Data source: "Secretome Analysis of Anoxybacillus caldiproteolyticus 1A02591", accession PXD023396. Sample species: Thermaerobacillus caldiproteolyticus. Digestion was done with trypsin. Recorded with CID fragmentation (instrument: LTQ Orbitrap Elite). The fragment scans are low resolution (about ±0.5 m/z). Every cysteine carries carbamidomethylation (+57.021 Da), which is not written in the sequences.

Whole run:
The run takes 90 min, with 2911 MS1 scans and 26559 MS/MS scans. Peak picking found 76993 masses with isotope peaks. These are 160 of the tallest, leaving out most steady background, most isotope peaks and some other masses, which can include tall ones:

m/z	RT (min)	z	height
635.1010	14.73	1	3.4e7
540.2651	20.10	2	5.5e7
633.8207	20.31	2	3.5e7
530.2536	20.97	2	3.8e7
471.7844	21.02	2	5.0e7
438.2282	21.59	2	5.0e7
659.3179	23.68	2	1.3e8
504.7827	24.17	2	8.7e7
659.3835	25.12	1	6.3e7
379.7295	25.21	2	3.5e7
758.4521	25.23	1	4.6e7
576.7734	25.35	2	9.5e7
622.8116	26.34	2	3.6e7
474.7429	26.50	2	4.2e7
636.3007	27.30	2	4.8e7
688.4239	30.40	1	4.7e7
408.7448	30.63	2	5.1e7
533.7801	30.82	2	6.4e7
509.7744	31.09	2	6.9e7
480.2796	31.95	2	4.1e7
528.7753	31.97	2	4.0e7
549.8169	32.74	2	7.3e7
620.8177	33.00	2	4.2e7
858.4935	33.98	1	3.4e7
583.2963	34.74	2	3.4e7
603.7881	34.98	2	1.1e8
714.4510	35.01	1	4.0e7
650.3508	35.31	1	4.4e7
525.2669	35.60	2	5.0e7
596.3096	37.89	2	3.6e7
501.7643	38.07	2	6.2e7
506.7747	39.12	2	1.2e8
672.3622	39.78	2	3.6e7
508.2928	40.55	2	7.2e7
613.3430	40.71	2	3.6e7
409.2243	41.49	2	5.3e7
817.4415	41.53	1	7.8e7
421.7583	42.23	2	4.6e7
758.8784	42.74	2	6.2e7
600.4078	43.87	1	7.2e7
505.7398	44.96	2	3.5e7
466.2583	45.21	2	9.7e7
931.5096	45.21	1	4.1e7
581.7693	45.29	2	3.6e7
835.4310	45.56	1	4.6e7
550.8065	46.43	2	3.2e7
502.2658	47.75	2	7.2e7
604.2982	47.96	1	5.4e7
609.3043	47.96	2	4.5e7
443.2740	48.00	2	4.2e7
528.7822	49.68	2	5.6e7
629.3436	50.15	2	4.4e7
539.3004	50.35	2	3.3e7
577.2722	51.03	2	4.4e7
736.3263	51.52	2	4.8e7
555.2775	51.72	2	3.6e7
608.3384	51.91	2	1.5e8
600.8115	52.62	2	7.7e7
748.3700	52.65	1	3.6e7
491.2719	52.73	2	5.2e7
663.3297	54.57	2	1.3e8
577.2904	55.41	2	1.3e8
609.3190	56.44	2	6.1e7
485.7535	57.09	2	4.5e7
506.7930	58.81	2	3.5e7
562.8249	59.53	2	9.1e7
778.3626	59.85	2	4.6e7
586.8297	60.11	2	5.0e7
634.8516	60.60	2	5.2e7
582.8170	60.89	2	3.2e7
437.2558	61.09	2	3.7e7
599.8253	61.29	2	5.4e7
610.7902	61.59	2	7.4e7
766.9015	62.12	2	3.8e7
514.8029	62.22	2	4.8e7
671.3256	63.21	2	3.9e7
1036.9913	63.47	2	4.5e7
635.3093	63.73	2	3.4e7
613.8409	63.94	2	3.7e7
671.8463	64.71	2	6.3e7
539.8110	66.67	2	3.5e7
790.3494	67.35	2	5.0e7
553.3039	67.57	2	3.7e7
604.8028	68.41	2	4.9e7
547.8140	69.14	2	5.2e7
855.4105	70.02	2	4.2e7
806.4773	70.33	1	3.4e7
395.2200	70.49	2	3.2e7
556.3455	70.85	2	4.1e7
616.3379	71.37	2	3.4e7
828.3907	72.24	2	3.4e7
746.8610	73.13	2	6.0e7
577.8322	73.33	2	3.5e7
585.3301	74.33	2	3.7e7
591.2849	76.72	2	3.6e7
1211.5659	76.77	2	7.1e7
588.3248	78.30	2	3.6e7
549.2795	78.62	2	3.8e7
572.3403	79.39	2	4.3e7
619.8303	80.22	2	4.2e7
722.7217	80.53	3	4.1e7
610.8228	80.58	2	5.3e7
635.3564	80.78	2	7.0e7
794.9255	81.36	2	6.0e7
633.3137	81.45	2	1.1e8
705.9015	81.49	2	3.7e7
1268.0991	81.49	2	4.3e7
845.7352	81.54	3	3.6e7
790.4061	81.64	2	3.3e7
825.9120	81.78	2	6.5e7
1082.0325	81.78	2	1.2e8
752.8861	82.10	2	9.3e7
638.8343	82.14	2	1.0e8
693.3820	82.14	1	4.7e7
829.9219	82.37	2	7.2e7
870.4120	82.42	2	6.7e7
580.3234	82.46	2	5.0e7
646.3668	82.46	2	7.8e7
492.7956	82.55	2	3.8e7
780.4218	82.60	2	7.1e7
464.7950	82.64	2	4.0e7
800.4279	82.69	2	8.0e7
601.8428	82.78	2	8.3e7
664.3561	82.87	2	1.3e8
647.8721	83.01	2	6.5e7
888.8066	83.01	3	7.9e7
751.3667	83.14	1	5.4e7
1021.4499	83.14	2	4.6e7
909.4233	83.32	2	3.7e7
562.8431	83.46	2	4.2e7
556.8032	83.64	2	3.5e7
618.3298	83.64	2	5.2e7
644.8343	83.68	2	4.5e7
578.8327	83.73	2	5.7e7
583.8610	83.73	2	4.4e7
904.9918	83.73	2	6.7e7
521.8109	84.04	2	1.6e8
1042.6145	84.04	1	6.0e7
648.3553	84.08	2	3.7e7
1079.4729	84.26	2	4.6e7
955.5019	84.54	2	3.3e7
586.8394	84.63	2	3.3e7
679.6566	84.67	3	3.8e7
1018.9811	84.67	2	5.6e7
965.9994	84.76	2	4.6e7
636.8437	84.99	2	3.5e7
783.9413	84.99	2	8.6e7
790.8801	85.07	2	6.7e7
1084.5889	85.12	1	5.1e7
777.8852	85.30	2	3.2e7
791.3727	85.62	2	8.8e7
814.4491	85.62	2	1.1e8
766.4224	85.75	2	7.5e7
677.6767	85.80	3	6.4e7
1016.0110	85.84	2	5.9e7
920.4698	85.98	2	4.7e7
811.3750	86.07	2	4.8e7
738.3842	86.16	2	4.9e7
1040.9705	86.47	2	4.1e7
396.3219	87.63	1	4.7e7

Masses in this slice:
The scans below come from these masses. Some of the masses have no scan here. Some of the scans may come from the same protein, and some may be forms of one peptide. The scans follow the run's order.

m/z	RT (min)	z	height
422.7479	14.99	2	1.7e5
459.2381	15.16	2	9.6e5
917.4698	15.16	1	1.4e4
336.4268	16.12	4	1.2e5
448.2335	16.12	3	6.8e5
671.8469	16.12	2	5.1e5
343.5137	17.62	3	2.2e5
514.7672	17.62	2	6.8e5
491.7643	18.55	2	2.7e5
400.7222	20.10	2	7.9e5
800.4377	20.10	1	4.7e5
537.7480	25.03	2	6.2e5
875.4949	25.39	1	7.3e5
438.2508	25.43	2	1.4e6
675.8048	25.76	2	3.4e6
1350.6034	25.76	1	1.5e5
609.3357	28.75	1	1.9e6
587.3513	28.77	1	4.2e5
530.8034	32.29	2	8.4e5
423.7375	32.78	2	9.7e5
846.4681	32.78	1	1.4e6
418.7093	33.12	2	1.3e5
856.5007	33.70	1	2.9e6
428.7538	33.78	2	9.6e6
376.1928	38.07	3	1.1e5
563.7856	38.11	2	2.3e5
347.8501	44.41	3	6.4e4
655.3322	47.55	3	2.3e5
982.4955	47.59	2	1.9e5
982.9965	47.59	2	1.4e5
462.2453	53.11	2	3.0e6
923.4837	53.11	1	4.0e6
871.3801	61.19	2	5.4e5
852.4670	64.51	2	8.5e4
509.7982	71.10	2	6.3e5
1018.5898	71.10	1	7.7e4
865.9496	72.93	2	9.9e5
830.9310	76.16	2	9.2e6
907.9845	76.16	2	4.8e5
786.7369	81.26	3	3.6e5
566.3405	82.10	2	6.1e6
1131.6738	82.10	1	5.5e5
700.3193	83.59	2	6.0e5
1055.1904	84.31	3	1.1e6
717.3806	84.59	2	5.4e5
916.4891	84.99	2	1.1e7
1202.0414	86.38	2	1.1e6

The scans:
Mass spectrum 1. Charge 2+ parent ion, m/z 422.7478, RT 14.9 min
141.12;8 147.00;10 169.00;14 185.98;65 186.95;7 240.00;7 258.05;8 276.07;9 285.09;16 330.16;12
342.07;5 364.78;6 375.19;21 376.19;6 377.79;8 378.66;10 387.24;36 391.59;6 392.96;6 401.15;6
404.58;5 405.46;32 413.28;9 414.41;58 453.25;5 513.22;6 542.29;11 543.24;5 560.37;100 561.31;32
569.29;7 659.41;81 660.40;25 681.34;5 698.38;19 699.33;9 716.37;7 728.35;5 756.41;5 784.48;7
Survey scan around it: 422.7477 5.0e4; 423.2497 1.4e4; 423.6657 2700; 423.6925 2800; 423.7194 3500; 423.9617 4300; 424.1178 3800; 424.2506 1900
Fragment ions:
147.00 y1
276.07 y2
375.19 y3
560.37 y5
659.41 y6
330.16 y6^2
387.24 y7^2
185.98 b2
285.09 b3
342.07 b4
569.29 b6
698.38 b7
258.05 y2-H2O
542.29 y5-H2O
756.41 y7-NH3
169.00 b2-NH3
453.25 b5-NH3
681.34 b7-NH3
376.19 y3+i
561.31 y5+i
660.40 y6+i
699.33 b7+i
Proposed peptide: ANVGKVEK
Posterior probability: 0.99
Other contenders: n/a
From: Enoyl-[acyl-carrier protein] reductase III (HNR31_003340, A0A7V9Z9G1, Thermaerobacillus caldiproteolyticus)

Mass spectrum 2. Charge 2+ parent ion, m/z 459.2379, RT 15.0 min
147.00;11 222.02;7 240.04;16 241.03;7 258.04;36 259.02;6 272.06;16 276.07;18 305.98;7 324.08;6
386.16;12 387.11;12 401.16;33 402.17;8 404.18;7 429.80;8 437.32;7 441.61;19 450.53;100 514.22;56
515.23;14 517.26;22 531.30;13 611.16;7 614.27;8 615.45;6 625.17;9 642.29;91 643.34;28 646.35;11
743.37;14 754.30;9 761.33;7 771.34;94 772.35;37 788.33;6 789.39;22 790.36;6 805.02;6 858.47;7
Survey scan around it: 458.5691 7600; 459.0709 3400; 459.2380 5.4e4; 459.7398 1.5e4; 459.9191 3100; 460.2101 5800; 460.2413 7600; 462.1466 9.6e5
Fragment ions:
147.00 y1
276.07 y2
404.18 y3
517.26 y4
646.35 y5
761.33 y6
272.06 b2
401.16 b3
514.22 b4
642.29 b5
771.34 b6
387.11 y3-NH3
625.17 b5-NH3
754.30 b6-NH3
614.27 a5
386.16 y3-H2O or b6^2
743.37 y6-H2O or a6
450.53 precursor-H2O^2
402.17 b3+i
515.23 b4+i
643.34 b5+i
772.35 b6+i
Proposed peptide: RDEIQEK
Posterior probability: 0.99
Other contenders: n/a
From: Malate synthase G (glcB, A0A7V9Z887, Thermaerobacillus caldiproteolyticus)

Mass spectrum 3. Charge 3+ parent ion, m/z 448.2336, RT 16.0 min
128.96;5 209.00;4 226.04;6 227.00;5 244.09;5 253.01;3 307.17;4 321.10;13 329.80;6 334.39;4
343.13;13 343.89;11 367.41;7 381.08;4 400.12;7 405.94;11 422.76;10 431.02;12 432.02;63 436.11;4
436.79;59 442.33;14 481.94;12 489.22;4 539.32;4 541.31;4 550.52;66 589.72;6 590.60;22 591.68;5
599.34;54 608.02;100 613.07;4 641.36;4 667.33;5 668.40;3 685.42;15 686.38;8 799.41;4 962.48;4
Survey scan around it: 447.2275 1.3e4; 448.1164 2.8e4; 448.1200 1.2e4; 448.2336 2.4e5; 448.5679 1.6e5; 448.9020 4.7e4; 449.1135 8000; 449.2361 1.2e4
Fragment ions:
489.22 y4
685.42 y6
343.13 y6^2
799.41 y7
962.48 y8
481.94 y8^2
550.52 y9^2
367.41 y9^3
608.02 y10^2
405.94 y10^3
244.09 b2
381.08 b3
329.80 b5^2
334.39 y6-H2O^2
541.31 y9-H2O^2
226.04 b2-H2O
641.36 b5-NH3
590.60 b10-NH3^2
321.10 b5-NH3^2 or b5-H2O^2
442.33 precursor-H2O^3
686.38 y6+i
Proposed peptide: KDHYNPVRGEK
Posterior probability: 0.99
Other contenders: n/a
From: Malate synthase G (glcB, A0A7V9Z887, Thermaerobacillus caldiproteolyticus)

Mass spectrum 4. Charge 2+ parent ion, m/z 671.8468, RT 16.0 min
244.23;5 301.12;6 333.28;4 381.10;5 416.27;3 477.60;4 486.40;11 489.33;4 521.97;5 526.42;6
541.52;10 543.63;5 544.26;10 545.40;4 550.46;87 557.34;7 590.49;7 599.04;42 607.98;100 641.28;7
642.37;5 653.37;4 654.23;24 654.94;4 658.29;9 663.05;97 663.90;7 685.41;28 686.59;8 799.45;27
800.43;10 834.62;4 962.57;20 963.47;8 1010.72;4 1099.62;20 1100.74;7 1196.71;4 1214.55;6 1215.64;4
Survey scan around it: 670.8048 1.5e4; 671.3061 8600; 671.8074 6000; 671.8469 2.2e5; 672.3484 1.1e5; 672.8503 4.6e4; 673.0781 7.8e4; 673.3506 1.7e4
The same neutral mass as scan 3, in a different charge state and at about the same time. Recurring here: scan 3's b2, b3, y4, y6, y7, y8, y9^2 and y10^2.
Fragment ions:
333.28 y3
489.33 y4
685.41 y6
799.45 y7
962.57 y8
1099.62 y9
550.46 y9^2
1214.55 y10
607.98 y10^2
244.23 b2
381.10 b3
544.26 b4
658.29 b5
1010.72 b8
541.52 y9-H2O^2
641.28 b5-NH3
599.04 b10^2 or y10-H2O^2
663.05 precursor-H2O^2
545.40 b4+i
686.59 y6+i
800.43 y7+i
963.47 y8+i
1100.74 y9+i
1215.64 y10+i
Proposed peptide: KDHYNPVRGEK
Posterior probability: 0.99
Other contenders: n/a
From: Malate synthase G (glcB, A0A7V9Z887, Thermaerobacillus caldiproteolyticus)

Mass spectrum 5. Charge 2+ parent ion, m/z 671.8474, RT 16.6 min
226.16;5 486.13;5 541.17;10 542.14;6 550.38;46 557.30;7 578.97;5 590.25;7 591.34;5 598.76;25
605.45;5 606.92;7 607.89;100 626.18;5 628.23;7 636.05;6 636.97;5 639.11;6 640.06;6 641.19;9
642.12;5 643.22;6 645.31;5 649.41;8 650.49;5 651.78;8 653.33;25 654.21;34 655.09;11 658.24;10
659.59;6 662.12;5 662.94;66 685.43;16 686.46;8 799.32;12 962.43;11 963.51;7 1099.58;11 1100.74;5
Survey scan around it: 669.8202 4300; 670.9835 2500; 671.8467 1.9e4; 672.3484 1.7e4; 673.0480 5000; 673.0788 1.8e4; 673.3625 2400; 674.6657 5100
Same precursor as scan 4. Shared peaks include scan 4's b5, y6, y7, y8, y9, y9^2 and y10^2.
Fragment ions:
685.43 y6
799.32 y7
962.43 y8
1099.58 y9
550.38 y9^2
607.89 y10^2
658.24 b5
541.17 y9-H2O^2
226.16 b2-H2O
641.19 b5-NH3
598.76 b10^2 or y10-H2O^2
662.94 precursor-H2O^2
686.46 y6+i
963.51 y8+i
1100.74 y9+i
Proposed peptide: KDHYNPVRGEK
Posterior probability: 0.99
Other contenders: n/a
From: Malate synthase G (glcB, A0A7V9Z887, Thermaerobacillus caldiproteolyticus)

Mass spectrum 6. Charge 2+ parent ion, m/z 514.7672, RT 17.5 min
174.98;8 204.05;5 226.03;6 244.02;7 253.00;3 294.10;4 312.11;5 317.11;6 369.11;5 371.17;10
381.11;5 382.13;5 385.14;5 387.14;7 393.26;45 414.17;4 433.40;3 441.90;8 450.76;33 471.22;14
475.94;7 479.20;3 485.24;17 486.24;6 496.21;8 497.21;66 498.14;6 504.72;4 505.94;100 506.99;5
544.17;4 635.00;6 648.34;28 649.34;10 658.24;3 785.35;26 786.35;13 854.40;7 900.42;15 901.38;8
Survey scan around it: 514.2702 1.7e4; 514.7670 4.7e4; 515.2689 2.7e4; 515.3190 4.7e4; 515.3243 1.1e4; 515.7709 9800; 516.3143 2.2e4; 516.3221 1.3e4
Relative to scan 3, this peptide measures about 314.16 Da lighter. Recurring here: scan 3's b2 and b3. Shifted by that mass, divided by the ion's charge: scan 3's y4 to 174.98 (y1 here), y6 to 371.17 (y3 here), y7 to 485.24 (y4 here), y8 to 648.34 (y5 here), y9^2 to 393.26 (y6^2 here).
Fragment ions:
174.98 y1
371.17 y3
485.24 y4
648.34 y5
785.35 y6
393.26 y6^2
900.42 y7
450.76 y7^2
244.02 b2
381.11 b3
544.17 b4
658.24 b5
854.40 b7
226.03 b2-H2O
505.94 precursor-H2O^2
486.24 y4+i
649.34 y5+i
786.35 y6+i
901.38 y7+i
Proposed peptide: KDHYNPVR
Posterior probability: 0.99
Other contenders: n/a
From: Malate synthase G (glcB, A0A7V9Z887, Thermaerobacillus caldiproteolyticus)

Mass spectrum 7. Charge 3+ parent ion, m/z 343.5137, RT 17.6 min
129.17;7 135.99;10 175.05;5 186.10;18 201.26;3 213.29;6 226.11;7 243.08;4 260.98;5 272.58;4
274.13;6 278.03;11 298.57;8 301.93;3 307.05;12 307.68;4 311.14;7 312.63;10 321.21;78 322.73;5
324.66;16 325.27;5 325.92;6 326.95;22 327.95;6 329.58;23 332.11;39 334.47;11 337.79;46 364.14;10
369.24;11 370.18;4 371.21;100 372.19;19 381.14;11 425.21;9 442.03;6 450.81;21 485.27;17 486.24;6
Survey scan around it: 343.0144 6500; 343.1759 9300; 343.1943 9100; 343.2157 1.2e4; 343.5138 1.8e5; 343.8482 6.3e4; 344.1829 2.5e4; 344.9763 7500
Same neutral mass as scan 6, in a different charge state and at about the same time. Recurring here: scan 6's b3, y1, y3, y4 and y7^2.
Fragment ions:
175.05 y1
274.13 y2
371.21 y3
186.10 y3^2
485.27 y4
243.08 y4^2
324.66 y5^2
450.81 y7^2
381.14 b3
272.58 b4^2
329.58 b5^2
226.11 b2-H2O
364.14 b3-NH3
369.24 b6-H2O^2
337.79 precursor-H2O^3
135.99 Y immonium
372.19 y3+i
486.24 y4+i
Proposed peptide: KDHYNPVR
Posterior probability: 0.99
Other contenders: n/a
From: Malate synthase G (glcB, A0A7V9Z887, Thermaerobacillus caldiproteolyticus)

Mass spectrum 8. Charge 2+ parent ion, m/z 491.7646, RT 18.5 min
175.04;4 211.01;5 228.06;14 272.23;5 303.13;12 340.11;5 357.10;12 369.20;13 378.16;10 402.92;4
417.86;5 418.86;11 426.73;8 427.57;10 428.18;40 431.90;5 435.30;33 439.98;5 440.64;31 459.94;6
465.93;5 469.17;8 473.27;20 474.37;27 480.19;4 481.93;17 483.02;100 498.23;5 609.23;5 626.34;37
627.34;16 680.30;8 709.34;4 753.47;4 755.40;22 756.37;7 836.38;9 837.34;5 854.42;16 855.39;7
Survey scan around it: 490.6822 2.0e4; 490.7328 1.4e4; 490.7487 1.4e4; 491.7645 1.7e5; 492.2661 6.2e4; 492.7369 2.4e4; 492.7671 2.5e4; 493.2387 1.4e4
Fragment ions:
303.13 y2
626.34 y4
755.40 y5
378.16 y5^2
435.30 y6^2
228.06 b2
357.10 b3
680.30 b5
836.38 b6
418.86 b6^2
609.23 y4-NH3
369.20 y5-H2O^2
211.01 b2-NH3
340.11 b3-NH3
483.02 precursor-H2O^2
627.34 y4+i
756.37 y5+i
837.34 b6+i
Proposed peptide: LNEWHRK
Posterior probability: 0.99
Other contenders: n/a
From: Malate synthase G (glcB, A0A7V9Z887, Thermaerobacillus caldiproteolyticus)

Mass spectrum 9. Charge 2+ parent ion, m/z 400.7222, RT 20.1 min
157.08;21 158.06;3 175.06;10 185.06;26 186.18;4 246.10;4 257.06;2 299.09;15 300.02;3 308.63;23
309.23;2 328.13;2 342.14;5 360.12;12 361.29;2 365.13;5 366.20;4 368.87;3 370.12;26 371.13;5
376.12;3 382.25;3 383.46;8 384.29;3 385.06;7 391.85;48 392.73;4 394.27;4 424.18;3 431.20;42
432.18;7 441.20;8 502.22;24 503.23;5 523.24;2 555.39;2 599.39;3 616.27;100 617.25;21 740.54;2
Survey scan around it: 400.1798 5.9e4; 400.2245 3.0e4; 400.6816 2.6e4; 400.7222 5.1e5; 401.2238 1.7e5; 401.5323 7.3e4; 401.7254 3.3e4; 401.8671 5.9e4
Fragment ions:
175.06 y1
246.10 y2
360.12 y3
431.20 y4
502.22 y5
616.27 y6
308.63 y6^2
365.13 y7^2
185.06 b2
299.09 b3
370.12 b4
441.20 b5
555.39 b6
424.18 b5-NH3
157.08 a2 or y1-H2O
391.85 precursor-H2O^2
361.29 y3+i
371.13 b4+i
432.18 y4+i
503.23 y5+i
617.25 y6+i
Proposed peptide: ALNAANAR
Posterior probability: 0.99
Other contenders: n/a
From: Malate synthase G (glcB, A0A7V9Z887, Thermaerobacillus caldiproteolyticus)

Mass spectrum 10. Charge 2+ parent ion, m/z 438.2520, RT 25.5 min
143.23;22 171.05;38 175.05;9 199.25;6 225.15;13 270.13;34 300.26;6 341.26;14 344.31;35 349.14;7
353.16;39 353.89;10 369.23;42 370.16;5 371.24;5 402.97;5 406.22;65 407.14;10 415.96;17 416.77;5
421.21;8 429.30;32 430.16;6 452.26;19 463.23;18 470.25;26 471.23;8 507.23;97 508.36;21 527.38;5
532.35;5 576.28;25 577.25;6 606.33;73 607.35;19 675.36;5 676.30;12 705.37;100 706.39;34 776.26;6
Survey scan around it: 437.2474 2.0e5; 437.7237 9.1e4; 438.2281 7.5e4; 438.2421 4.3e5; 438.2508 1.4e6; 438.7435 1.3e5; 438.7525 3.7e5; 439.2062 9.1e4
Fragment ions:
175.05 y1
349.14 y3
406.22 y4
507.23 y5
606.33 y6
705.37 y7
353.16 y7^2
776.26 y8
171.05 b2
270.13 b3
369.23 b4
470.25 b5
527.38 b6
452.26 b5-H2O
143.23 a2
341.26 a4
429.30 precursor-H2O^2
370.16 b4+i
407.14 y4+i
471.23 b5+i
508.36 y5+i
607.35 y6+i
706.39 y7+i
Proposed peptide: VAVVTGSSR
Posterior probability: 0.99
Other contenders: n/a
From: Enoyl-[acyl-carrier protein] reductase III (HNR31_003340, A0A7V9Z9G1, Thermaerobacillus caldiproteolyticus)

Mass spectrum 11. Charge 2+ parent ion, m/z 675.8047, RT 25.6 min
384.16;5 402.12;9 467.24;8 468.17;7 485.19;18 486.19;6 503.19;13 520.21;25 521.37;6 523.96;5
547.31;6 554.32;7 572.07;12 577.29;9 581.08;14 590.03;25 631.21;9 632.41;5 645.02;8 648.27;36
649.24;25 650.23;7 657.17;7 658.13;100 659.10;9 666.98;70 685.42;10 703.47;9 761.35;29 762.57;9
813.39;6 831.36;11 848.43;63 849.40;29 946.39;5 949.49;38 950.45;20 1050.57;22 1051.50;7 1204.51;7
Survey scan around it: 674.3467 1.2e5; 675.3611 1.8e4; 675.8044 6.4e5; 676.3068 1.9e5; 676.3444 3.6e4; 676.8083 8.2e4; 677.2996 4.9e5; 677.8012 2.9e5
Fragment ions:
520.21 y4
648.27 y5
761.35 y6
848.43 y7
949.49 y8
1050.57 y9
590.03 y10^2
402.12 b4
503.19 b5
831.36 b8
946.39 b9
1204.51 b11
631.21 y5-NH3
384.16 b4-H2O
485.19 b5-H2O
813.39 b8-H2O
666.98 precursor-H2O^2
521.37 y4+i
849.40 y7+i
950.45 y8+i
1051.50 y9+i
Proposed peptide: GDQTTSLQDEEK
Posterior probability: 0.99
Other contenders: n/a
From: Malate synthase G (glcB, A0A7V9Z887, Thermaerobacillus caldiproteolyticus)

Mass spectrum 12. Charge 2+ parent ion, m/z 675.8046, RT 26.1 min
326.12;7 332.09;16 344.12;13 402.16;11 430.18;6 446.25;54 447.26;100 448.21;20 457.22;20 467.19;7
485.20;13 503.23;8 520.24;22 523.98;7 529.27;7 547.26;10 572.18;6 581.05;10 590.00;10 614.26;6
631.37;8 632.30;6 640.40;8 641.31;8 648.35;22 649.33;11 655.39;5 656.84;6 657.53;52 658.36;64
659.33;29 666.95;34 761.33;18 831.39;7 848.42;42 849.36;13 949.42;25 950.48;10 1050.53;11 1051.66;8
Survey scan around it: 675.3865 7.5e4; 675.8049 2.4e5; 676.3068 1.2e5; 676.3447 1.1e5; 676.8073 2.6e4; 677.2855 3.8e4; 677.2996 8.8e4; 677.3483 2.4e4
Same precursor as scan 11. Recurring here: scan 11's b5, y4, y5, y6, y7, y8, y9 and y10^2.
Fragment ions:
520.24 y4
648.35 y5
761.33 y6
848.42 y7
949.42 y8
1050.53 y9
590.00 y10^2
402.16 b4
503.23 b5
485.20 b5-H2O
572.18 b6-H2O
666.95 precursor-H2O^2
649.33 y5+i
849.36 y7+i
950.48 y8+i
1051.66 y9+i
Proposed peptide: GDQTTSLQDEEK
Posterior probability: 0.99
Other contenders: n/a
From: Malate synthase G (glcB, A0A7V9Z887, Thermaerobacillus caldiproteolyticus)

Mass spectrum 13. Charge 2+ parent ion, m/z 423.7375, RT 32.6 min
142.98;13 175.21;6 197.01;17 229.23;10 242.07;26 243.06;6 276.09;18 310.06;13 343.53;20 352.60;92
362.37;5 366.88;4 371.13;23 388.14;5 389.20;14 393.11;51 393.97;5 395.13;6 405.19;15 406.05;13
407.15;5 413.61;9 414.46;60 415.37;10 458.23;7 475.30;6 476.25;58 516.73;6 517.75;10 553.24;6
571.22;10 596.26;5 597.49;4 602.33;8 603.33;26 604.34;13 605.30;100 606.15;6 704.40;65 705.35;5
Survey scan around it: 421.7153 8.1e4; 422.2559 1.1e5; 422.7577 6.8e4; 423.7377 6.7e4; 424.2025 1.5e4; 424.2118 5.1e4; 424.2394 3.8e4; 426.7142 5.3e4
Fragment ions:
175.21 y1
276.09 y2
389.20 y3
476.25 y4
605.30 y5
704.40 y6
352.60 y6^2
388.14 y7^2
142.98 b2
242.07 b3
371.13 b4
571.22 b6
553.24 b6-H2O
414.46 precursor-H2O^2
606.15 y5+i
705.35 y6+i
Proposed peptide: AAVESLTR
Posterior probability: 0.99
Other contenders: n/a
From: Enoyl-[acyl-carrier protein] reductase III (HNR31_003340, A0A7V9Z9G1, Thermaerobacillus caldiproteolyticus)

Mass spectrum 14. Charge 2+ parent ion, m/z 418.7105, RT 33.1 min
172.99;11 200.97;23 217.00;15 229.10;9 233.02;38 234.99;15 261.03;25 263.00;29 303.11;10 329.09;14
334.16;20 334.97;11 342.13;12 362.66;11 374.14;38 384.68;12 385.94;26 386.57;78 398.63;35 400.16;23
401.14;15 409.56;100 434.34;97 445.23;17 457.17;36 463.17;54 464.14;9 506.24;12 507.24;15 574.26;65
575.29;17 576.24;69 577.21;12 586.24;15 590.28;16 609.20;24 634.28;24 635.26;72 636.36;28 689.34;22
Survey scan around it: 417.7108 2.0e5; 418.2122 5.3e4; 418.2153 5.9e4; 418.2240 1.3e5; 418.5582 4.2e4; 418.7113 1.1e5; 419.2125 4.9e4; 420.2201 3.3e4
Fragment ions:
261.03 y2
374.14 y3
445.23 y4
574.26 y5
689.34 y6
263.00 b2
463.17 b4
576.24 b5
234.99 a2
409.56 precursor-H2O^2
464.14 b4+i
575.29 y5+i
577.21 b5+i
Proposed peptide: FDEALNK
Posterior probability: 0.90
Other contenders: n/a
From: NAD-dependent protein deacetylase (cobB, A0A7V9Z8T8, Thermaerobacillus caldiproteolyticus)

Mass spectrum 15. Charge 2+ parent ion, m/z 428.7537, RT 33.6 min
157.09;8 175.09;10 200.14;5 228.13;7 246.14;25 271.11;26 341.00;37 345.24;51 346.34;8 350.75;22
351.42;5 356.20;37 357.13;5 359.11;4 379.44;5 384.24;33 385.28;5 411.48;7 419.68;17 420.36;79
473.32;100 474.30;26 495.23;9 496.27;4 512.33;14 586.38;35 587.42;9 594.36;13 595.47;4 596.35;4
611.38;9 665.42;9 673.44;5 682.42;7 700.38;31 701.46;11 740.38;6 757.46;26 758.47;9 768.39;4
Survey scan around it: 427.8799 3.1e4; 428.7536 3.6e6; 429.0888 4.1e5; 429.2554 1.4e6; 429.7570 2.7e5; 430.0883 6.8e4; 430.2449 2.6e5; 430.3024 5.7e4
Fragment ions:
175.09 y1
246.14 y2
345.24 y3
473.32 y4
586.38 y5
700.38 y6
350.75 y6^2
757.46 y7
379.44 y7^2
271.11 b3
384.24 b4
512.33 b5
611.38 b6
682.42 b7
228.13 y2-H2O
740.38 y7-NH3
495.23 b5-NH3
594.36 b6-NH3
665.42 b7-NH3
419.68 precursor-H2O^2
385.28 b4+i
474.30 y4+i
496.27 b5-NH3+i
587.42 y5+i
595.47 b6-NH3+i
701.46 y6+i
758.47 y7+i
Proposed peptide: VGNLQVAR
Posterior probability: 0.99
Other contenders: n/a
From: Malate synthase G (glcB, A0A7V9Z887, Thermaerobacillus caldiproteolyticus)

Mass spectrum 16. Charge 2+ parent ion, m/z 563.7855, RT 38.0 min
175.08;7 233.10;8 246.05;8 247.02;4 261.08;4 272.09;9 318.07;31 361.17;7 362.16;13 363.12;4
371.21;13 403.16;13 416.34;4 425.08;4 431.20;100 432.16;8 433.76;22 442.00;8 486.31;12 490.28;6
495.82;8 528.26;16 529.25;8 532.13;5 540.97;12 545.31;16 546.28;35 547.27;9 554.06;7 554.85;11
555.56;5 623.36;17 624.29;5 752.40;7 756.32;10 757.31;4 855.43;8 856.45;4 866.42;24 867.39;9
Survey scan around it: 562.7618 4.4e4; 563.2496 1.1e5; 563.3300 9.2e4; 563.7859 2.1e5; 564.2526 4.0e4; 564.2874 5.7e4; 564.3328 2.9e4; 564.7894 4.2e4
Fragment ions:
175.08 y1
272.09 y2
371.21 y3
486.31 y4
623.36 y5
752.40 y6
866.42 y7
433.76 y7^2
490.28 y8^2
261.08 b2
756.32 b6
855.43 b7
233.10 a2
554.85 precursor-H2O^2
757.31 b6+i
856.45 b7+i
867.39 y7+i
Proposed peptide: FINEHDVPR
Posterior probability: 0.99
Other contenders: n/a
From: NAD-dependent protein deacetylase (cobB, A0A7V9Z8T8, Thermaerobacillus caldiproteolyticus)

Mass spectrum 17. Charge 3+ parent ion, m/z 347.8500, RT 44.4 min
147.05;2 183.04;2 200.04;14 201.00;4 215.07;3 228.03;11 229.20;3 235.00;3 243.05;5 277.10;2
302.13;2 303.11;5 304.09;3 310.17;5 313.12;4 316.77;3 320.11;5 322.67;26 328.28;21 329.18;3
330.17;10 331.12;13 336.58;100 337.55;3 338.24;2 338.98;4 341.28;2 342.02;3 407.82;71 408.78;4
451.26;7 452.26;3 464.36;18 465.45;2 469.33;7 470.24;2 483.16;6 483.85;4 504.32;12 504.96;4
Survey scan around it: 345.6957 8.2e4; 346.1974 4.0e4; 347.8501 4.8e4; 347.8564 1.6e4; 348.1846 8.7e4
Fragment ions:
147.05 y1
310.17 y2
407.82 y6^2
464.36 y7^2
228.03 b2
200.04 a2
Proposed peptide: NLDFNKYK
Posterior probability: 0.50
Other contenders: none of these (0.50)
From: Malate synthase G (glcB, A0A7V9Z887, Thermaerobacillus caldiproteolyticus), if the peptide is right

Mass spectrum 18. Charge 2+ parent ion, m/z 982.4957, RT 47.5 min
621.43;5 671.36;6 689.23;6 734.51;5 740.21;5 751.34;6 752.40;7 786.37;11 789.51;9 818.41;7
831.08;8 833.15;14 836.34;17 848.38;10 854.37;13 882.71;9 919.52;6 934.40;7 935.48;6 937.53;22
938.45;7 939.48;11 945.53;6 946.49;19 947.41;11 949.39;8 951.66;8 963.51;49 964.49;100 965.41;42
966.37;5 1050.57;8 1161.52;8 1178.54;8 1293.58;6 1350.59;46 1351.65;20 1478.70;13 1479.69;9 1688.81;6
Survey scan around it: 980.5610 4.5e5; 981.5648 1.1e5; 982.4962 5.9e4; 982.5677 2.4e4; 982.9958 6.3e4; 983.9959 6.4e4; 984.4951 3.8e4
Against scan 11, this peptide measures about 613.38 Da heavier. Shared peaks include that scan's y7, y8 and y9.
Fragment ions:
848.38 y7
949.39 y8
1050.57 y9
1178.54 y10
1293.58 y11
1350.59 y12
1478.70 y13
789.51 y14^2
833.15 y15^2
882.71 y16^2
671.36 b7
786.37 b8
1688.81 b16
1161.52 y10-NH3
1351.65 y12+i
1479.69 y13+i
Proposed peptide: LSVSVKGDQTTSLQDEEK
Posterior probability: 0.99
Other contenders: n/a
From: Malate synthase G (glcB, A0A7V9Z887, Thermaerobacillus caldiproteolyticus)

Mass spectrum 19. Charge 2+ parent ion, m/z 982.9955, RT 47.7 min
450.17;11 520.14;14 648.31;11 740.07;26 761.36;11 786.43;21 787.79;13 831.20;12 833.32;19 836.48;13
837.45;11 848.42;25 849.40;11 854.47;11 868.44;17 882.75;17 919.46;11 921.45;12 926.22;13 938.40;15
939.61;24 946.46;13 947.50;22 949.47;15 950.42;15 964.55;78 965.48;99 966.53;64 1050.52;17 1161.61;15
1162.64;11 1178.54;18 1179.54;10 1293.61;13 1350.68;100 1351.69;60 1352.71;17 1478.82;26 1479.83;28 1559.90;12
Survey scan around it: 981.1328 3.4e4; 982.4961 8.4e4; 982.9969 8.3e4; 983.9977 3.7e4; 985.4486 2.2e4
Fragment ions:
520.14 y4
648.31 y5
761.36 y6
848.42 y7
949.47 y8
1050.52 y9
1178.54 y10
1293.61 y11
1350.68 y12
1478.82 y13
740.07 y13^2
882.75 y16^2
926.22 y17^2
786.43 b8
1559.90 b15
1161.61 y10-NH3
849.40 y7+i
1162.64 y10-NH3+i
1179.54 y10+i
1351.69 y12+i
1479.83 y13+i
Proposed peptide: LSVSVKGDQTTSLQDEEK picked at isotope +1
Posterior probability: 0.99
Other contenders: n/a
From: Malate synthase G (glcB, A0A7V9Z887, Thermaerobacillus caldiproteolyticus)

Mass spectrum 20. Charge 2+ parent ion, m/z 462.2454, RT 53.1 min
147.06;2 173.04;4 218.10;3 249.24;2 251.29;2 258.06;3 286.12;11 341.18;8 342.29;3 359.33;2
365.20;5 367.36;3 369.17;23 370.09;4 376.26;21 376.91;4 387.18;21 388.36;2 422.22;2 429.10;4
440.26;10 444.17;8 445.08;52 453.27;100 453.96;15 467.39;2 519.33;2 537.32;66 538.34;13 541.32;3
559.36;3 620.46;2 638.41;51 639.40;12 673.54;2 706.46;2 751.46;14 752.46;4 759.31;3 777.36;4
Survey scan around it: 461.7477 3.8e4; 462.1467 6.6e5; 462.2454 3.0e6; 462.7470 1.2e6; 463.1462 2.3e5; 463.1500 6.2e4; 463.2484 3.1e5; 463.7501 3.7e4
Fragment ions:
147.06 y1
218.10 y2
365.20 y3
537.32 y5
638.41 y6
751.46 y7
376.26 y7^2
173.04 b2
286.12 b3
387.18 b4
559.36 b6
706.46 b7
777.36 b8
519.33 y5-H2O
369.17 b4-H2O
440.26 b5-H2O
541.32 b6-H2O
759.31 b8-H2O
258.06 a3
453.27 precursor-H2O^2
370.09 b4-H2O+i
388.36 b4+i
538.34 y5+i
639.40 y6+i
752.46 y7+i
Proposed peptide: GDLTATFAK
Posterior probability: 0.99
Other contenders: n/a
From: Malate synthase G (glcB, A0A7V9Z887, Thermaerobacillus caldiproteolyticus)

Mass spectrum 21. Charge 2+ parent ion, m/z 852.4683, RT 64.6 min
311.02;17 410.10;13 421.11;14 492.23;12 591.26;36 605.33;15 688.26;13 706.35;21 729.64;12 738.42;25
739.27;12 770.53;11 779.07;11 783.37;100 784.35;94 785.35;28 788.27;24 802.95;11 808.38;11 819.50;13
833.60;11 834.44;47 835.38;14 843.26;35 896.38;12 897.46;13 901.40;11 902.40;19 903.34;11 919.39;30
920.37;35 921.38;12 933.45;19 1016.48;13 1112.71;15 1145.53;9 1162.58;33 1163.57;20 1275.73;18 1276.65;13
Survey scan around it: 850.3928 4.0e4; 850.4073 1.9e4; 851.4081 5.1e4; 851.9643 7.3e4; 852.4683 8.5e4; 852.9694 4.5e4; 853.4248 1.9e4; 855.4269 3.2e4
Fragment ions:
421.11 y3
591.26 y5
706.35 y6
819.50 y7
933.45 y8
1162.58 y10
1275.73 y11
738.42 y13^2
770.53 b7
1112.71 b10
779.07 b14^2
1145.53 y10-NH3
311.02 b3-H2O
410.10 b4-H2O or y7^2
688.26 y6-H2O or y12^2
843.26 precursor-H2O^2
1163.57 y10+i
1276.65 y11+i
Proposed peptide: NITVLTQNIDGLHHK picked at isotope +1
Posterior probability: 0.99
Other contenders: n/a
From: NAD-dependent protein deacetylase (cobB, A0A7V9Z8T8, Thermaerobacillus caldiproteolyticus)

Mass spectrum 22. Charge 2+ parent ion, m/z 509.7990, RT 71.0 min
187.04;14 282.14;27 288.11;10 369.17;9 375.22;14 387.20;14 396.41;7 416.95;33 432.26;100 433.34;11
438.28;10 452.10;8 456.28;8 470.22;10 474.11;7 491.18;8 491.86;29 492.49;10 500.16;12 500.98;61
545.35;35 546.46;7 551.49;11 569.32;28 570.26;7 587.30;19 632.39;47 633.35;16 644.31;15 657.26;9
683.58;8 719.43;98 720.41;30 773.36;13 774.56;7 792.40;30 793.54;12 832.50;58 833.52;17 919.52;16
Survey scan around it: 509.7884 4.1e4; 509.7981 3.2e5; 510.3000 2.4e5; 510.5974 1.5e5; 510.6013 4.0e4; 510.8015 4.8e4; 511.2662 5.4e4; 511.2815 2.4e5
Fragment ions:
288.11 y2
375.22 y3
432.26 y4
545.35 y5
632.39 y6
719.43 y7
832.50 y8
416.95 y8^2
919.52 y9
187.04 b2
387.20 b4
474.11 b5
587.30 b6
644.31 b7
282.14 b3-H2O
369.17 b4-H2O
456.28 b5-H2O
569.32 b6-H2O
500.98 precursor-H2O^2
433.34 y4+i
546.46 y5+i
570.26 b6-H2O+i
633.35 y6+i
720.41 y7+i
833.52 y8+i
Proposed peptide: VSISSLGSIR
Posterior probability: 0.99
Other contenders: n/a
From: Enoyl-[acyl-carrier protein] reductase III (HNR31_003340, A0A7V9Z9G1, Thermaerobacillus caldiproteolyticus)

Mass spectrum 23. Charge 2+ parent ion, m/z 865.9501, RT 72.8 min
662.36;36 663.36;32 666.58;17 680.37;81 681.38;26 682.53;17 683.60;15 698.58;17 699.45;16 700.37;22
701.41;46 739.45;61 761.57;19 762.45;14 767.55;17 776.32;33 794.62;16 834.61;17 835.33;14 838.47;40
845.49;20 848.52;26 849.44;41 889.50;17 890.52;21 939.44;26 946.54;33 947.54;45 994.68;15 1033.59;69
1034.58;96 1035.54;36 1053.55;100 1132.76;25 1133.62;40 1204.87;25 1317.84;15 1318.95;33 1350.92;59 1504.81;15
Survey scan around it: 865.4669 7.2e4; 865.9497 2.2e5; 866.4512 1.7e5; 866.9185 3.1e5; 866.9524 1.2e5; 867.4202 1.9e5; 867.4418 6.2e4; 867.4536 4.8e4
Fragment ions:
662.36 y6
761.57 y7
889.50 y9
946.54 y10
1033.59 y11
1132.76 y12
1317.84 y14
698.58 b7
680.37 b7-H2O
767.55 b8-H2O
Proposed peptide: NISVNAVSGGAVDTDALK
Posterior probability: 0.90
Other contenders: n/a
From: Enoyl-[acyl-carrier protein] reductase III (HNR31_003340, A0A7V9Z9G1, Thermaerobacillus caldiproteolyticus)

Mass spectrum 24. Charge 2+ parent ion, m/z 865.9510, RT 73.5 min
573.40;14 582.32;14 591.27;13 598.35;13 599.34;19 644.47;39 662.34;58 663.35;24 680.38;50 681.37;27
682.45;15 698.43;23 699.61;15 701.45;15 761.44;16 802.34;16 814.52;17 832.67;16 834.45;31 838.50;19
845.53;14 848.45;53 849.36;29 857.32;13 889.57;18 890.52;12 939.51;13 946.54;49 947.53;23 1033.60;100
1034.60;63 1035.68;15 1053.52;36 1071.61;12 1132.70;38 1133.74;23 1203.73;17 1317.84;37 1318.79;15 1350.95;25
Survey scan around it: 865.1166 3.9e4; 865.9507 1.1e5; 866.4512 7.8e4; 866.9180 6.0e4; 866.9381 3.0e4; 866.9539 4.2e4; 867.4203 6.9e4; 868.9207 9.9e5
The same precursor as scan 23. Shared peaks include scan 23's b7, y6, y7, y9, y10, y11, y12 and y14.
Fragment ions:
662.34 y6
761.44 y7
832.67 y8
889.57 y9
946.54 y10
1033.60 y11
1132.70 y12
1203.73 y13
1317.84 y14
599.34 b6
698.43 b7
582.32 b6-NH3
680.38 b7-H2O
814.52 y8-H2O or a9
857.32 precursor-H2O^2
663.35 y6+i
890.52 y9+i
947.53 y10+i
1034.60 y11+i
1133.74 y12+i
1318.79 y14+i
Proposed peptide: NISVNAVSGGAVDTDALK
Posterior probability: 0.99
Other contenders: n/a
From: Enoyl-[acyl-carrier protein] reductase III (HNR31_003340, A0A7V9Z9G1, Thermaerobacillus caldiproteolyticus)

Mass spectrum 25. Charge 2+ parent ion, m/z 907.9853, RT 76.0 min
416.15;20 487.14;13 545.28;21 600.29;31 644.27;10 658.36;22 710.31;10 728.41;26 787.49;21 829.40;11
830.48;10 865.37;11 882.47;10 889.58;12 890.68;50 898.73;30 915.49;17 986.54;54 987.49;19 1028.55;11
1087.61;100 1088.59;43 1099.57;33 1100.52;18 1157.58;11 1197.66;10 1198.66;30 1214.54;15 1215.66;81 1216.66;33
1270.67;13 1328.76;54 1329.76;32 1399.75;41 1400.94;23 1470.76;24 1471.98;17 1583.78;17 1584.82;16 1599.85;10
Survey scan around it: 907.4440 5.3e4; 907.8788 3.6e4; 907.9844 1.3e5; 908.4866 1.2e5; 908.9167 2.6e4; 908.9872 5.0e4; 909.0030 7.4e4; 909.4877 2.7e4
Fragment ions:
545.28 y5
658.36 y6
787.49 y7
915.49 y8
986.54 y9
1087.61 y10
1215.66 y11
1328.76 y12
1399.75 y13
1599.85 y15
487.14 b5
600.29 b6
728.41 b7
829.40 b8
1028.55 b10
1157.58 b11
1270.67 b12
1583.78 b15
1197.66 y11-H2O
1198.66 y11-NH3
710.31 b7-H2O
882.47 b9-H2O
416.15 b4 or y4
1470.76 y14 or b14
987.49 y9+i
1088.59 y10+i
1216.66 y11+i
1329.76 y12+i
1400.94 y13+i
1584.82 b15+i
Proposed peptide: SKEAALQTAQEIEALGR
Posterior probability: 0.99
Other contenders: n/a
From: Enoyl-[acyl-carrier protein] reductase III (HNR31_003340, A0A7V9Z9G1, Thermaerobacillus caldiproteolyticus)

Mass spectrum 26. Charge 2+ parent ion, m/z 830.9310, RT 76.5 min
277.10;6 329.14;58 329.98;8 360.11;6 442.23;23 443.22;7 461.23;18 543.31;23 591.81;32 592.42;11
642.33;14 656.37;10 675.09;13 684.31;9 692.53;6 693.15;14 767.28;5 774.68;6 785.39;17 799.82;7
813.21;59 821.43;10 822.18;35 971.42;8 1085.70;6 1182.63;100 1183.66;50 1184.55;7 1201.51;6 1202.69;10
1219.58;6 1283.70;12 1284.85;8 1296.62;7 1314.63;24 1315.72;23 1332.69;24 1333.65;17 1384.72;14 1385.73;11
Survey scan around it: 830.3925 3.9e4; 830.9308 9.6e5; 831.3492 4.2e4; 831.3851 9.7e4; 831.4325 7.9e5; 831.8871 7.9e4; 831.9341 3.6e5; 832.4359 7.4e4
Fragment ions:
329.14 y3
442.23 y4
543.31 y5
656.37 y6
785.39 y7
971.42 y9
1085.70 y10
1182.63 y11
591.81 y11^2
1283.70 y12
642.33 y12^2
1384.72 y13
693.15 y13^2
774.68 y14^2
277.10 b2
1219.58 b11
1332.69 b12
767.28 y7-H2O
360.11 b3-H2O
461.23 b4-H2O
1201.51 b11-H2O
1314.63 b12-H2O
822.18 precursor-H2O^2
443.22 y4+i
1183.66 y11+i
1284.85 y12+i
1315.72 b12-H2O+i
1333.65 b12+i
1385.73 y13+i
Proposed peptide: IYTTPNGEELTLPGR
Posterior probability: 0.99
Other contenders: n/a
From: Malate synthase G (glcB, A0A7V9Z887, Thermaerobacillus caldiproteolyticus)

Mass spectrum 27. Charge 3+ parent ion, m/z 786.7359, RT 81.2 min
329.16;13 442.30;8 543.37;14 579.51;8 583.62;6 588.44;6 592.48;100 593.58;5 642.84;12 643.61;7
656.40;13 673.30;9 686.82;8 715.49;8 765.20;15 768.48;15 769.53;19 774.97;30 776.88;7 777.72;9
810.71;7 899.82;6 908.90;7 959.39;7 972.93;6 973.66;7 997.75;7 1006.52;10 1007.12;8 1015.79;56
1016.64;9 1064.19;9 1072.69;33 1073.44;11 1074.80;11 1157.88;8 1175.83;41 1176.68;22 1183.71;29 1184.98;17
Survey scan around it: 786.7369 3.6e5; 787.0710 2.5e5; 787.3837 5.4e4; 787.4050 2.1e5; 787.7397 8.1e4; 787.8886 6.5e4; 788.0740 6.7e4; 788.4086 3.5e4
Against scan 26, the neutral mass is about 697.34 Da heavier. Recurring here: scan 26's y4, y5, y6 and y14^2.
Fragment ions:
442.30 y4
543.37 y5
656.40 y6
1183.71 y11
592.48 y11^2
642.84 y12^2
774.97 y14^2
1072.69 y19^2
715.49 y19^3
810.71 b7
973.66 b8
1074.80 b9
1175.83 b10
588.44 b10^2
959.39 b17^2
1064.19 b19^2
768.48 y7-NH3
579.51 b10-H2O^2
329.16 y3 or b3
1006.52 b18-H2O^2 or y18-H2O^2
1015.79 y18^2 or b18^2
1176.68 b10+i
Proposed peptide: TLNPDRIYTTPN[+0.9840]GEELTLPGR
Posterior probability: 0.80
Other contenders: none of these (0.20)
From: Malate synthase G (glcB, A0A7V9Z887, Thermaerobacillus caldiproteolyticus), if the peptide is right

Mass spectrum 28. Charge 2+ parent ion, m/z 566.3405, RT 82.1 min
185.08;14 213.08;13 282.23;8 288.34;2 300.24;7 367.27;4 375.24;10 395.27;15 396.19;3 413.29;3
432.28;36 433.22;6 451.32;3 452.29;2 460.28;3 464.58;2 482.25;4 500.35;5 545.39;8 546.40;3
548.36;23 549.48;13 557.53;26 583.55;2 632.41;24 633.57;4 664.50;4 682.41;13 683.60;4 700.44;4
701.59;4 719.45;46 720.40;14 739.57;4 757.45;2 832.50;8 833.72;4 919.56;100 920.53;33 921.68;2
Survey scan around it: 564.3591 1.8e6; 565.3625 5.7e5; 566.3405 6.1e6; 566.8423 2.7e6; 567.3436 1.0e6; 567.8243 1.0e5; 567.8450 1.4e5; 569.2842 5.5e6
Compared with scan 22, this peptide measures about 113.08 Da heavier. Shared peaks include scan 22's y2, y3, y4, y5, y6, y7, y8 and y9. Shifted by that mass: that scan's b2 to 300.24 (b3 here), b4 to 500.35 (b5 here), b6 to 700.44 (b7 here), b7 to 757.45 (b8 here).
Fragment ions:
288.34 y2
375.24 y3
432.28 y4
545.39 y5
632.41 y6
719.45 y7
832.50 y8
919.56 y9
460.28 y9^2
213.08 b2
300.24 b3
413.29 b4
500.35 b5
700.44 b7
757.45 b8
451.32 y9-H2O^2
282.23 b3-H2O
395.27 b4-H2O
482.25 b5-H2O
682.41 b7-H2O
739.57 b8-H2O
185.08 a2
557.53 precursor-H2O^2
396.19 b4-H2O+i
433.22 y4+i
546.40 y5+i
633.57 y6+i
683.60 b7-H2O+i
720.40 y7+i
920.53 y9+i
Proposed peptide: IVSISSLGSIR
Posterior probability: 0.99
Other contenders: n/a
From: Enoyl-[acyl-carrier protein] reductase III (HNR31_003340, A0A7V9Z9G1, Thermaerobacillus caldiproteolyticus)

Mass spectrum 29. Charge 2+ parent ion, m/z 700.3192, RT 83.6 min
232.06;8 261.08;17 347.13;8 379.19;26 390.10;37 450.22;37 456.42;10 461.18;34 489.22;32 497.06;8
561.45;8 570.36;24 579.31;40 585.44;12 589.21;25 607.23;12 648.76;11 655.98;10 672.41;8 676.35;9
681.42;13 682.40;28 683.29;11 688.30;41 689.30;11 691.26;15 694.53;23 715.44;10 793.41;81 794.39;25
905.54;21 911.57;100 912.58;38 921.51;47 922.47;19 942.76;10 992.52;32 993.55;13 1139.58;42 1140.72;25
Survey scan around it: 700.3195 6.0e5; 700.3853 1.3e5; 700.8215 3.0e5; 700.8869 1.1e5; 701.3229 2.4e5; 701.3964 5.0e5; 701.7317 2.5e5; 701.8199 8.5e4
Fragment ions:
232.06 y2
379.19 y3
450.22 y4
579.31 y5
793.41 y7
921.51 y8
992.52 y9
497.06 y9^2
1139.58 y10
570.36 y10^2
261.08 b2
607.23 b5
676.35 y6-H2O
390.10 b3-H2O
589.21 b5-H2O
688.30 b6-H2O
461.18 b4-H2O or y8^2
561.45 y10-H2O^2 or y5-H2O
691.26 precursor-H2O^2
794.39 y7+i
922.47 y8+i
993.55 y9+i
1140.72 y10+i
Proposed peptide: EMFAQVDEAFGR
Posterior probability: 0.99
Other contenders: n/a
From: Enoyl-[acyl-carrier protein] reductase III (HNR31_003340, A0A7V9Z9G1, Thermaerobacillus caldiproteolyticus)

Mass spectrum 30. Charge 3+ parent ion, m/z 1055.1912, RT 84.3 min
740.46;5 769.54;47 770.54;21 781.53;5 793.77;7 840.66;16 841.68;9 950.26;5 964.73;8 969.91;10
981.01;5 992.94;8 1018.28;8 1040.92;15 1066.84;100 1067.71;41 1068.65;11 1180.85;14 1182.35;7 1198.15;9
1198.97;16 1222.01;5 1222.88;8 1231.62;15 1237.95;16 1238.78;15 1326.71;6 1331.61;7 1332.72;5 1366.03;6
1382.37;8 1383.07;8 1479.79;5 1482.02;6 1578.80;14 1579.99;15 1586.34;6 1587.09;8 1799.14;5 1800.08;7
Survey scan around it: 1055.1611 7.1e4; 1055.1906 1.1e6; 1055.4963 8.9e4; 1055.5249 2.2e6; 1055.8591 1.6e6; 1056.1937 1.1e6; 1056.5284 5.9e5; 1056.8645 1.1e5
Fragment ions:
769.54 y7
840.66 y8
969.91 y9
1066.84 y10
1180.85 y11
1237.95 y12
1366.03 y13
793.77 y15^2
981.01 y18^2
1331.61 y24^2
1479.79 b13
1578.80 b14
1799.14 b16
992.94 b18^2
1198.15 b22^2
1040.92 b19-H2O^2
770.54 y7+i
841.68 y8+i
1067.71 y10+i
1238.78 y12+i
1579.99 b14+i
Proposed peptide: GDQTTSLQDEEKFVGYQGNPEAPSAILLR
Posterior probability: 0.90
Other contenders: n/a
From: Malate synthase G (glcB, A0A7V9Z887, Thermaerobacillus caldiproteolyticus)

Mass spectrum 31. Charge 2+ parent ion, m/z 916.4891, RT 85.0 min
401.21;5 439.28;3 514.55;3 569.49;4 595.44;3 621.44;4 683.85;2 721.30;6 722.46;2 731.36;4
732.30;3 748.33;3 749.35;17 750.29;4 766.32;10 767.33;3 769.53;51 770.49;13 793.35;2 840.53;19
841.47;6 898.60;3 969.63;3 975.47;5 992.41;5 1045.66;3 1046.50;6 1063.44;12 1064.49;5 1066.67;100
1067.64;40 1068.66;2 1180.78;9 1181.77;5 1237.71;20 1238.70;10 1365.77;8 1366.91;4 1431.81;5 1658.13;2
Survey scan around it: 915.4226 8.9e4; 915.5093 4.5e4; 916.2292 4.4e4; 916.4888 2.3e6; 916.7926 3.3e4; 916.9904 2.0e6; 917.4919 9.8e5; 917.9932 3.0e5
Against scan 30, this peptide measures about 1331.59 Da lighter. Recurring here: that scan's y7, y8, y9, y10, y11, y12, y13 and y15^2.
Fragment ions:
401.21 y3
514.55 y4
769.53 y7
840.53 y8
969.63 y9
1066.67 y10
1180.78 y11
1237.71 y12
1365.77 y13
793.35 y15^2
595.44 b5
766.32 b7
992.41 b9
1063.44 b10
1431.81 b14
748.33 b7-H2O
749.35 b7-NH3
975.47 b9-NH3
1046.50 b10-NH3
439.28 a4
750.29 b7-NH3+i
767.33 b7+i
770.49 y7+i
841.47 y8+i
1064.49 b10+i
1067.64 y10+i
1181.77 y11+i
1238.70 y12+i
1366.91 y13+i
Proposed peptide: FVGYQGNPEAPSAILLR
Posterior probability: 0.99
Other contenders: n/a
From: Malate synthase G (glcB, A0A7V9Z887, Thermaerobacillus caldiproteolyticus)

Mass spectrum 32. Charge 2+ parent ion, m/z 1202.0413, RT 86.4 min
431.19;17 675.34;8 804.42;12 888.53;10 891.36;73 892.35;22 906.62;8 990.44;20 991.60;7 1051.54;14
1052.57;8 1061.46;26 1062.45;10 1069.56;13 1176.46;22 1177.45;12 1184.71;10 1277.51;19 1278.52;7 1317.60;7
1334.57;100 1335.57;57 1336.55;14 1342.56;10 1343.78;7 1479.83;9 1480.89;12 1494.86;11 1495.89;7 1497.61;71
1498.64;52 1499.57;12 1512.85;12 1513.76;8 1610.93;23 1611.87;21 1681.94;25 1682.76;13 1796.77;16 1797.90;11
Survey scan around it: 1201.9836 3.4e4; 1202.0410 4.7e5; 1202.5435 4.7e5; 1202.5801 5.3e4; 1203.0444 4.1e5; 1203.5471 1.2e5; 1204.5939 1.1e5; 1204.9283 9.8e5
Fragment ions:
431.19 y4
675.34 y6
804.42 y7
891.36 y8
990.44 y9
1061.46 y10
1176.46 y11
1277.51 y12
1334.57 y13
1497.61 y14
1681.94 y16
1796.77 y17
906.62 b8
1069.56 b9
1342.56 b12
1317.60 y13-NH3
888.53 b8-H2O
1051.54 b9-H2O
892.35 y8+i
991.60 y9+i
1052.57 b9-H2O+i
1062.45 y10+i
1177.45 y11+i
1278.52 y12+i
1335.57 y13+i
1498.64 y14+i
1682.76 y16+i
1797.90 y17+i
Proposed peptide: WGSLYDALYGTDAVSEEDGAQR
Posterior probability: 0.99
Other contenders: n/a
From: Malate synthase G (glcB, A0A7V9Z887, Thermaerobacillus caldiproteolyticus)

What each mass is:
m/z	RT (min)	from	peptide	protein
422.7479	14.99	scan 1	ANVGKVEK	Enoyl-[acyl-carrier protein] reductase III (A0A7V9Z9G1)
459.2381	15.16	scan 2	RDEIQEK	glcB
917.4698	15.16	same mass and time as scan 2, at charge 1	RDEIQEK	glcB
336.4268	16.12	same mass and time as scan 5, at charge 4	KDHYNPVRGEK	glcB
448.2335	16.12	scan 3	KDHYNPVRGEK	glcB
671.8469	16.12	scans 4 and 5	KDHYNPVRGEK	glcB
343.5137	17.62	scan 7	KDHYNPVR	glcB
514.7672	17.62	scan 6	KDHYNPVR	glcB
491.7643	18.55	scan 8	LNEWHRK	glcB
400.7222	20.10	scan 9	ALNAANAR	glcB
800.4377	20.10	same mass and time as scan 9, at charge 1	ALNAANAR	glcB
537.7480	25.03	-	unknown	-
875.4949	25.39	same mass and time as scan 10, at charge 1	VAVVTGSSR	Enoyl-[acyl-carrier protein] reductase III (A0A7V9Z9G1)
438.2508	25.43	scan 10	VAVVTGSSR	Enoyl-[acyl-carrier protein] reductase III (A0A7V9Z9G1)
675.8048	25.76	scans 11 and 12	GDQTTSLQDEEK	glcB
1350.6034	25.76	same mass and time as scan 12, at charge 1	GDQTTSLQDEEK	glcB
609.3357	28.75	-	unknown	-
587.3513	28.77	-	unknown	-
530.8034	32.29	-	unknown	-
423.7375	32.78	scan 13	AAVESLTR	Enoyl-[acyl-carrier protein] reductase III (A0A7V9Z9G1)
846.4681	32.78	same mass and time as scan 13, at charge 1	AAVESLTR	Enoyl-[acyl-carrier protein] reductase III (A0A7V9Z9G1)
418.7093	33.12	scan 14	FDEALNK	cobB
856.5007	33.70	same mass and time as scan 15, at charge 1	VGNLQVAR	glcB
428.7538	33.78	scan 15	VGNLQVAR	glcB
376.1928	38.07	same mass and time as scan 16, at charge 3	FINEHDVPR	cobB
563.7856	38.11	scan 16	FINEHDVPR	cobB
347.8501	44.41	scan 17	NLDFNKYK (only a guess)	glcB, if the peptide is right
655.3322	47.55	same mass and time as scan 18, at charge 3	LSVSVKGDQTTSLQDEEK	glcB
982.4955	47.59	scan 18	LSVSVKGDQTTSLQDEEK	glcB
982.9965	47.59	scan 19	LSVSVKGDQTTSLQDEEK picked at isotope +1	glcB
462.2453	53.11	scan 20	GDLTATFAK	glcB
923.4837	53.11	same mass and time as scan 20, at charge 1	GDLTATFAK	glcB
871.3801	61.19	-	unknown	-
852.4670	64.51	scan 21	NITVLTQNIDGLHHK picked at isotope +1	cobB
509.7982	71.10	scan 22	VSISSLGSIR	Enoyl-[acyl-carrier protein] reductase III (A0A7V9Z9G1)
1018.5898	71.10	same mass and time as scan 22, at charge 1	VSISSLGSIR	Enoyl-[acyl-carrier protein] reductase III (A0A7V9Z9G1)
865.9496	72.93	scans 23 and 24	NISVNAVSGGAVDTDALK	Enoyl-[acyl-carrier protein] reductase III (A0A7V9Z9G1)
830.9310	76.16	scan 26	IYTTPNGEELTLPGR	glcB
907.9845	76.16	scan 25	SKEAALQTAQEIEALGR	Enoyl-[acyl-carrier protein] reductase III (A0A7V9Z9G1)
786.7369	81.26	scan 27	TLNPDRIYTTPN[+0.9840]GEELTLPGR (uncertain)	glcB, if the peptide is right
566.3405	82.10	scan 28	IVSISSLGSIR	Enoyl-[acyl-carrier protein] reductase III (A0A7V9Z9G1)
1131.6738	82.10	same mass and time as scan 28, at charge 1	IVSISSLGSIR	Enoyl-[acyl-carrier protein] reductase III (A0A7V9Z9G1)
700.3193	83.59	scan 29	EMFAQVDEAFGR	Enoyl-[acyl-carrier protein] reductase III (A0A7V9Z9G1)
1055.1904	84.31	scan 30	GDQTTSLQDEEKFVGYQGNPEAPSAILLR	glcB
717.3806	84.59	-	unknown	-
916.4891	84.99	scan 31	FVGYQGNPEAPSAILLR	glcB
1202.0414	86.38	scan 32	WGSLYDALYGTDAVSEEDGAQR	glcB

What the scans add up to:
- Scans 1, 10, 13, 22, 23, 24, 25, 28 and 29: 8 peptides of Enoyl-[acyl-carrier protein] reductase III (HNR31_003340, A0A7V9Z9G1, Thermaerobacillus caldiproteolyticus). These scans cover residues 5-13, 37-53, 60-67, 70-81, 135-145, 158-165 and 175-192 of its 249 residues.
- Scans 2, 3, 4, 5, 6, 7, 8, 9, 11, 12, 15, 18, 19, 20, 26, 30, 31 and 32: 13 peptides of Malate synthase G (glcB, A0A7V9Z887, Thermaerobacillus caldiproteolyticus). These scans cover residues 7-14, 57-70, 126-166, 199-233, 297-305 and 319-333 of its 726 residues. Scans 17 and 27 may belong here too.
- Scans 14, 16 and 21: 3 peptides of NAD-dependent protein deacetylase (cobB, A0A7V9Z8T8, Thermaerobacillus caldiproteolyticus). These scans cover residues 97-111, 140-148 and 177-183 of its 257 residues.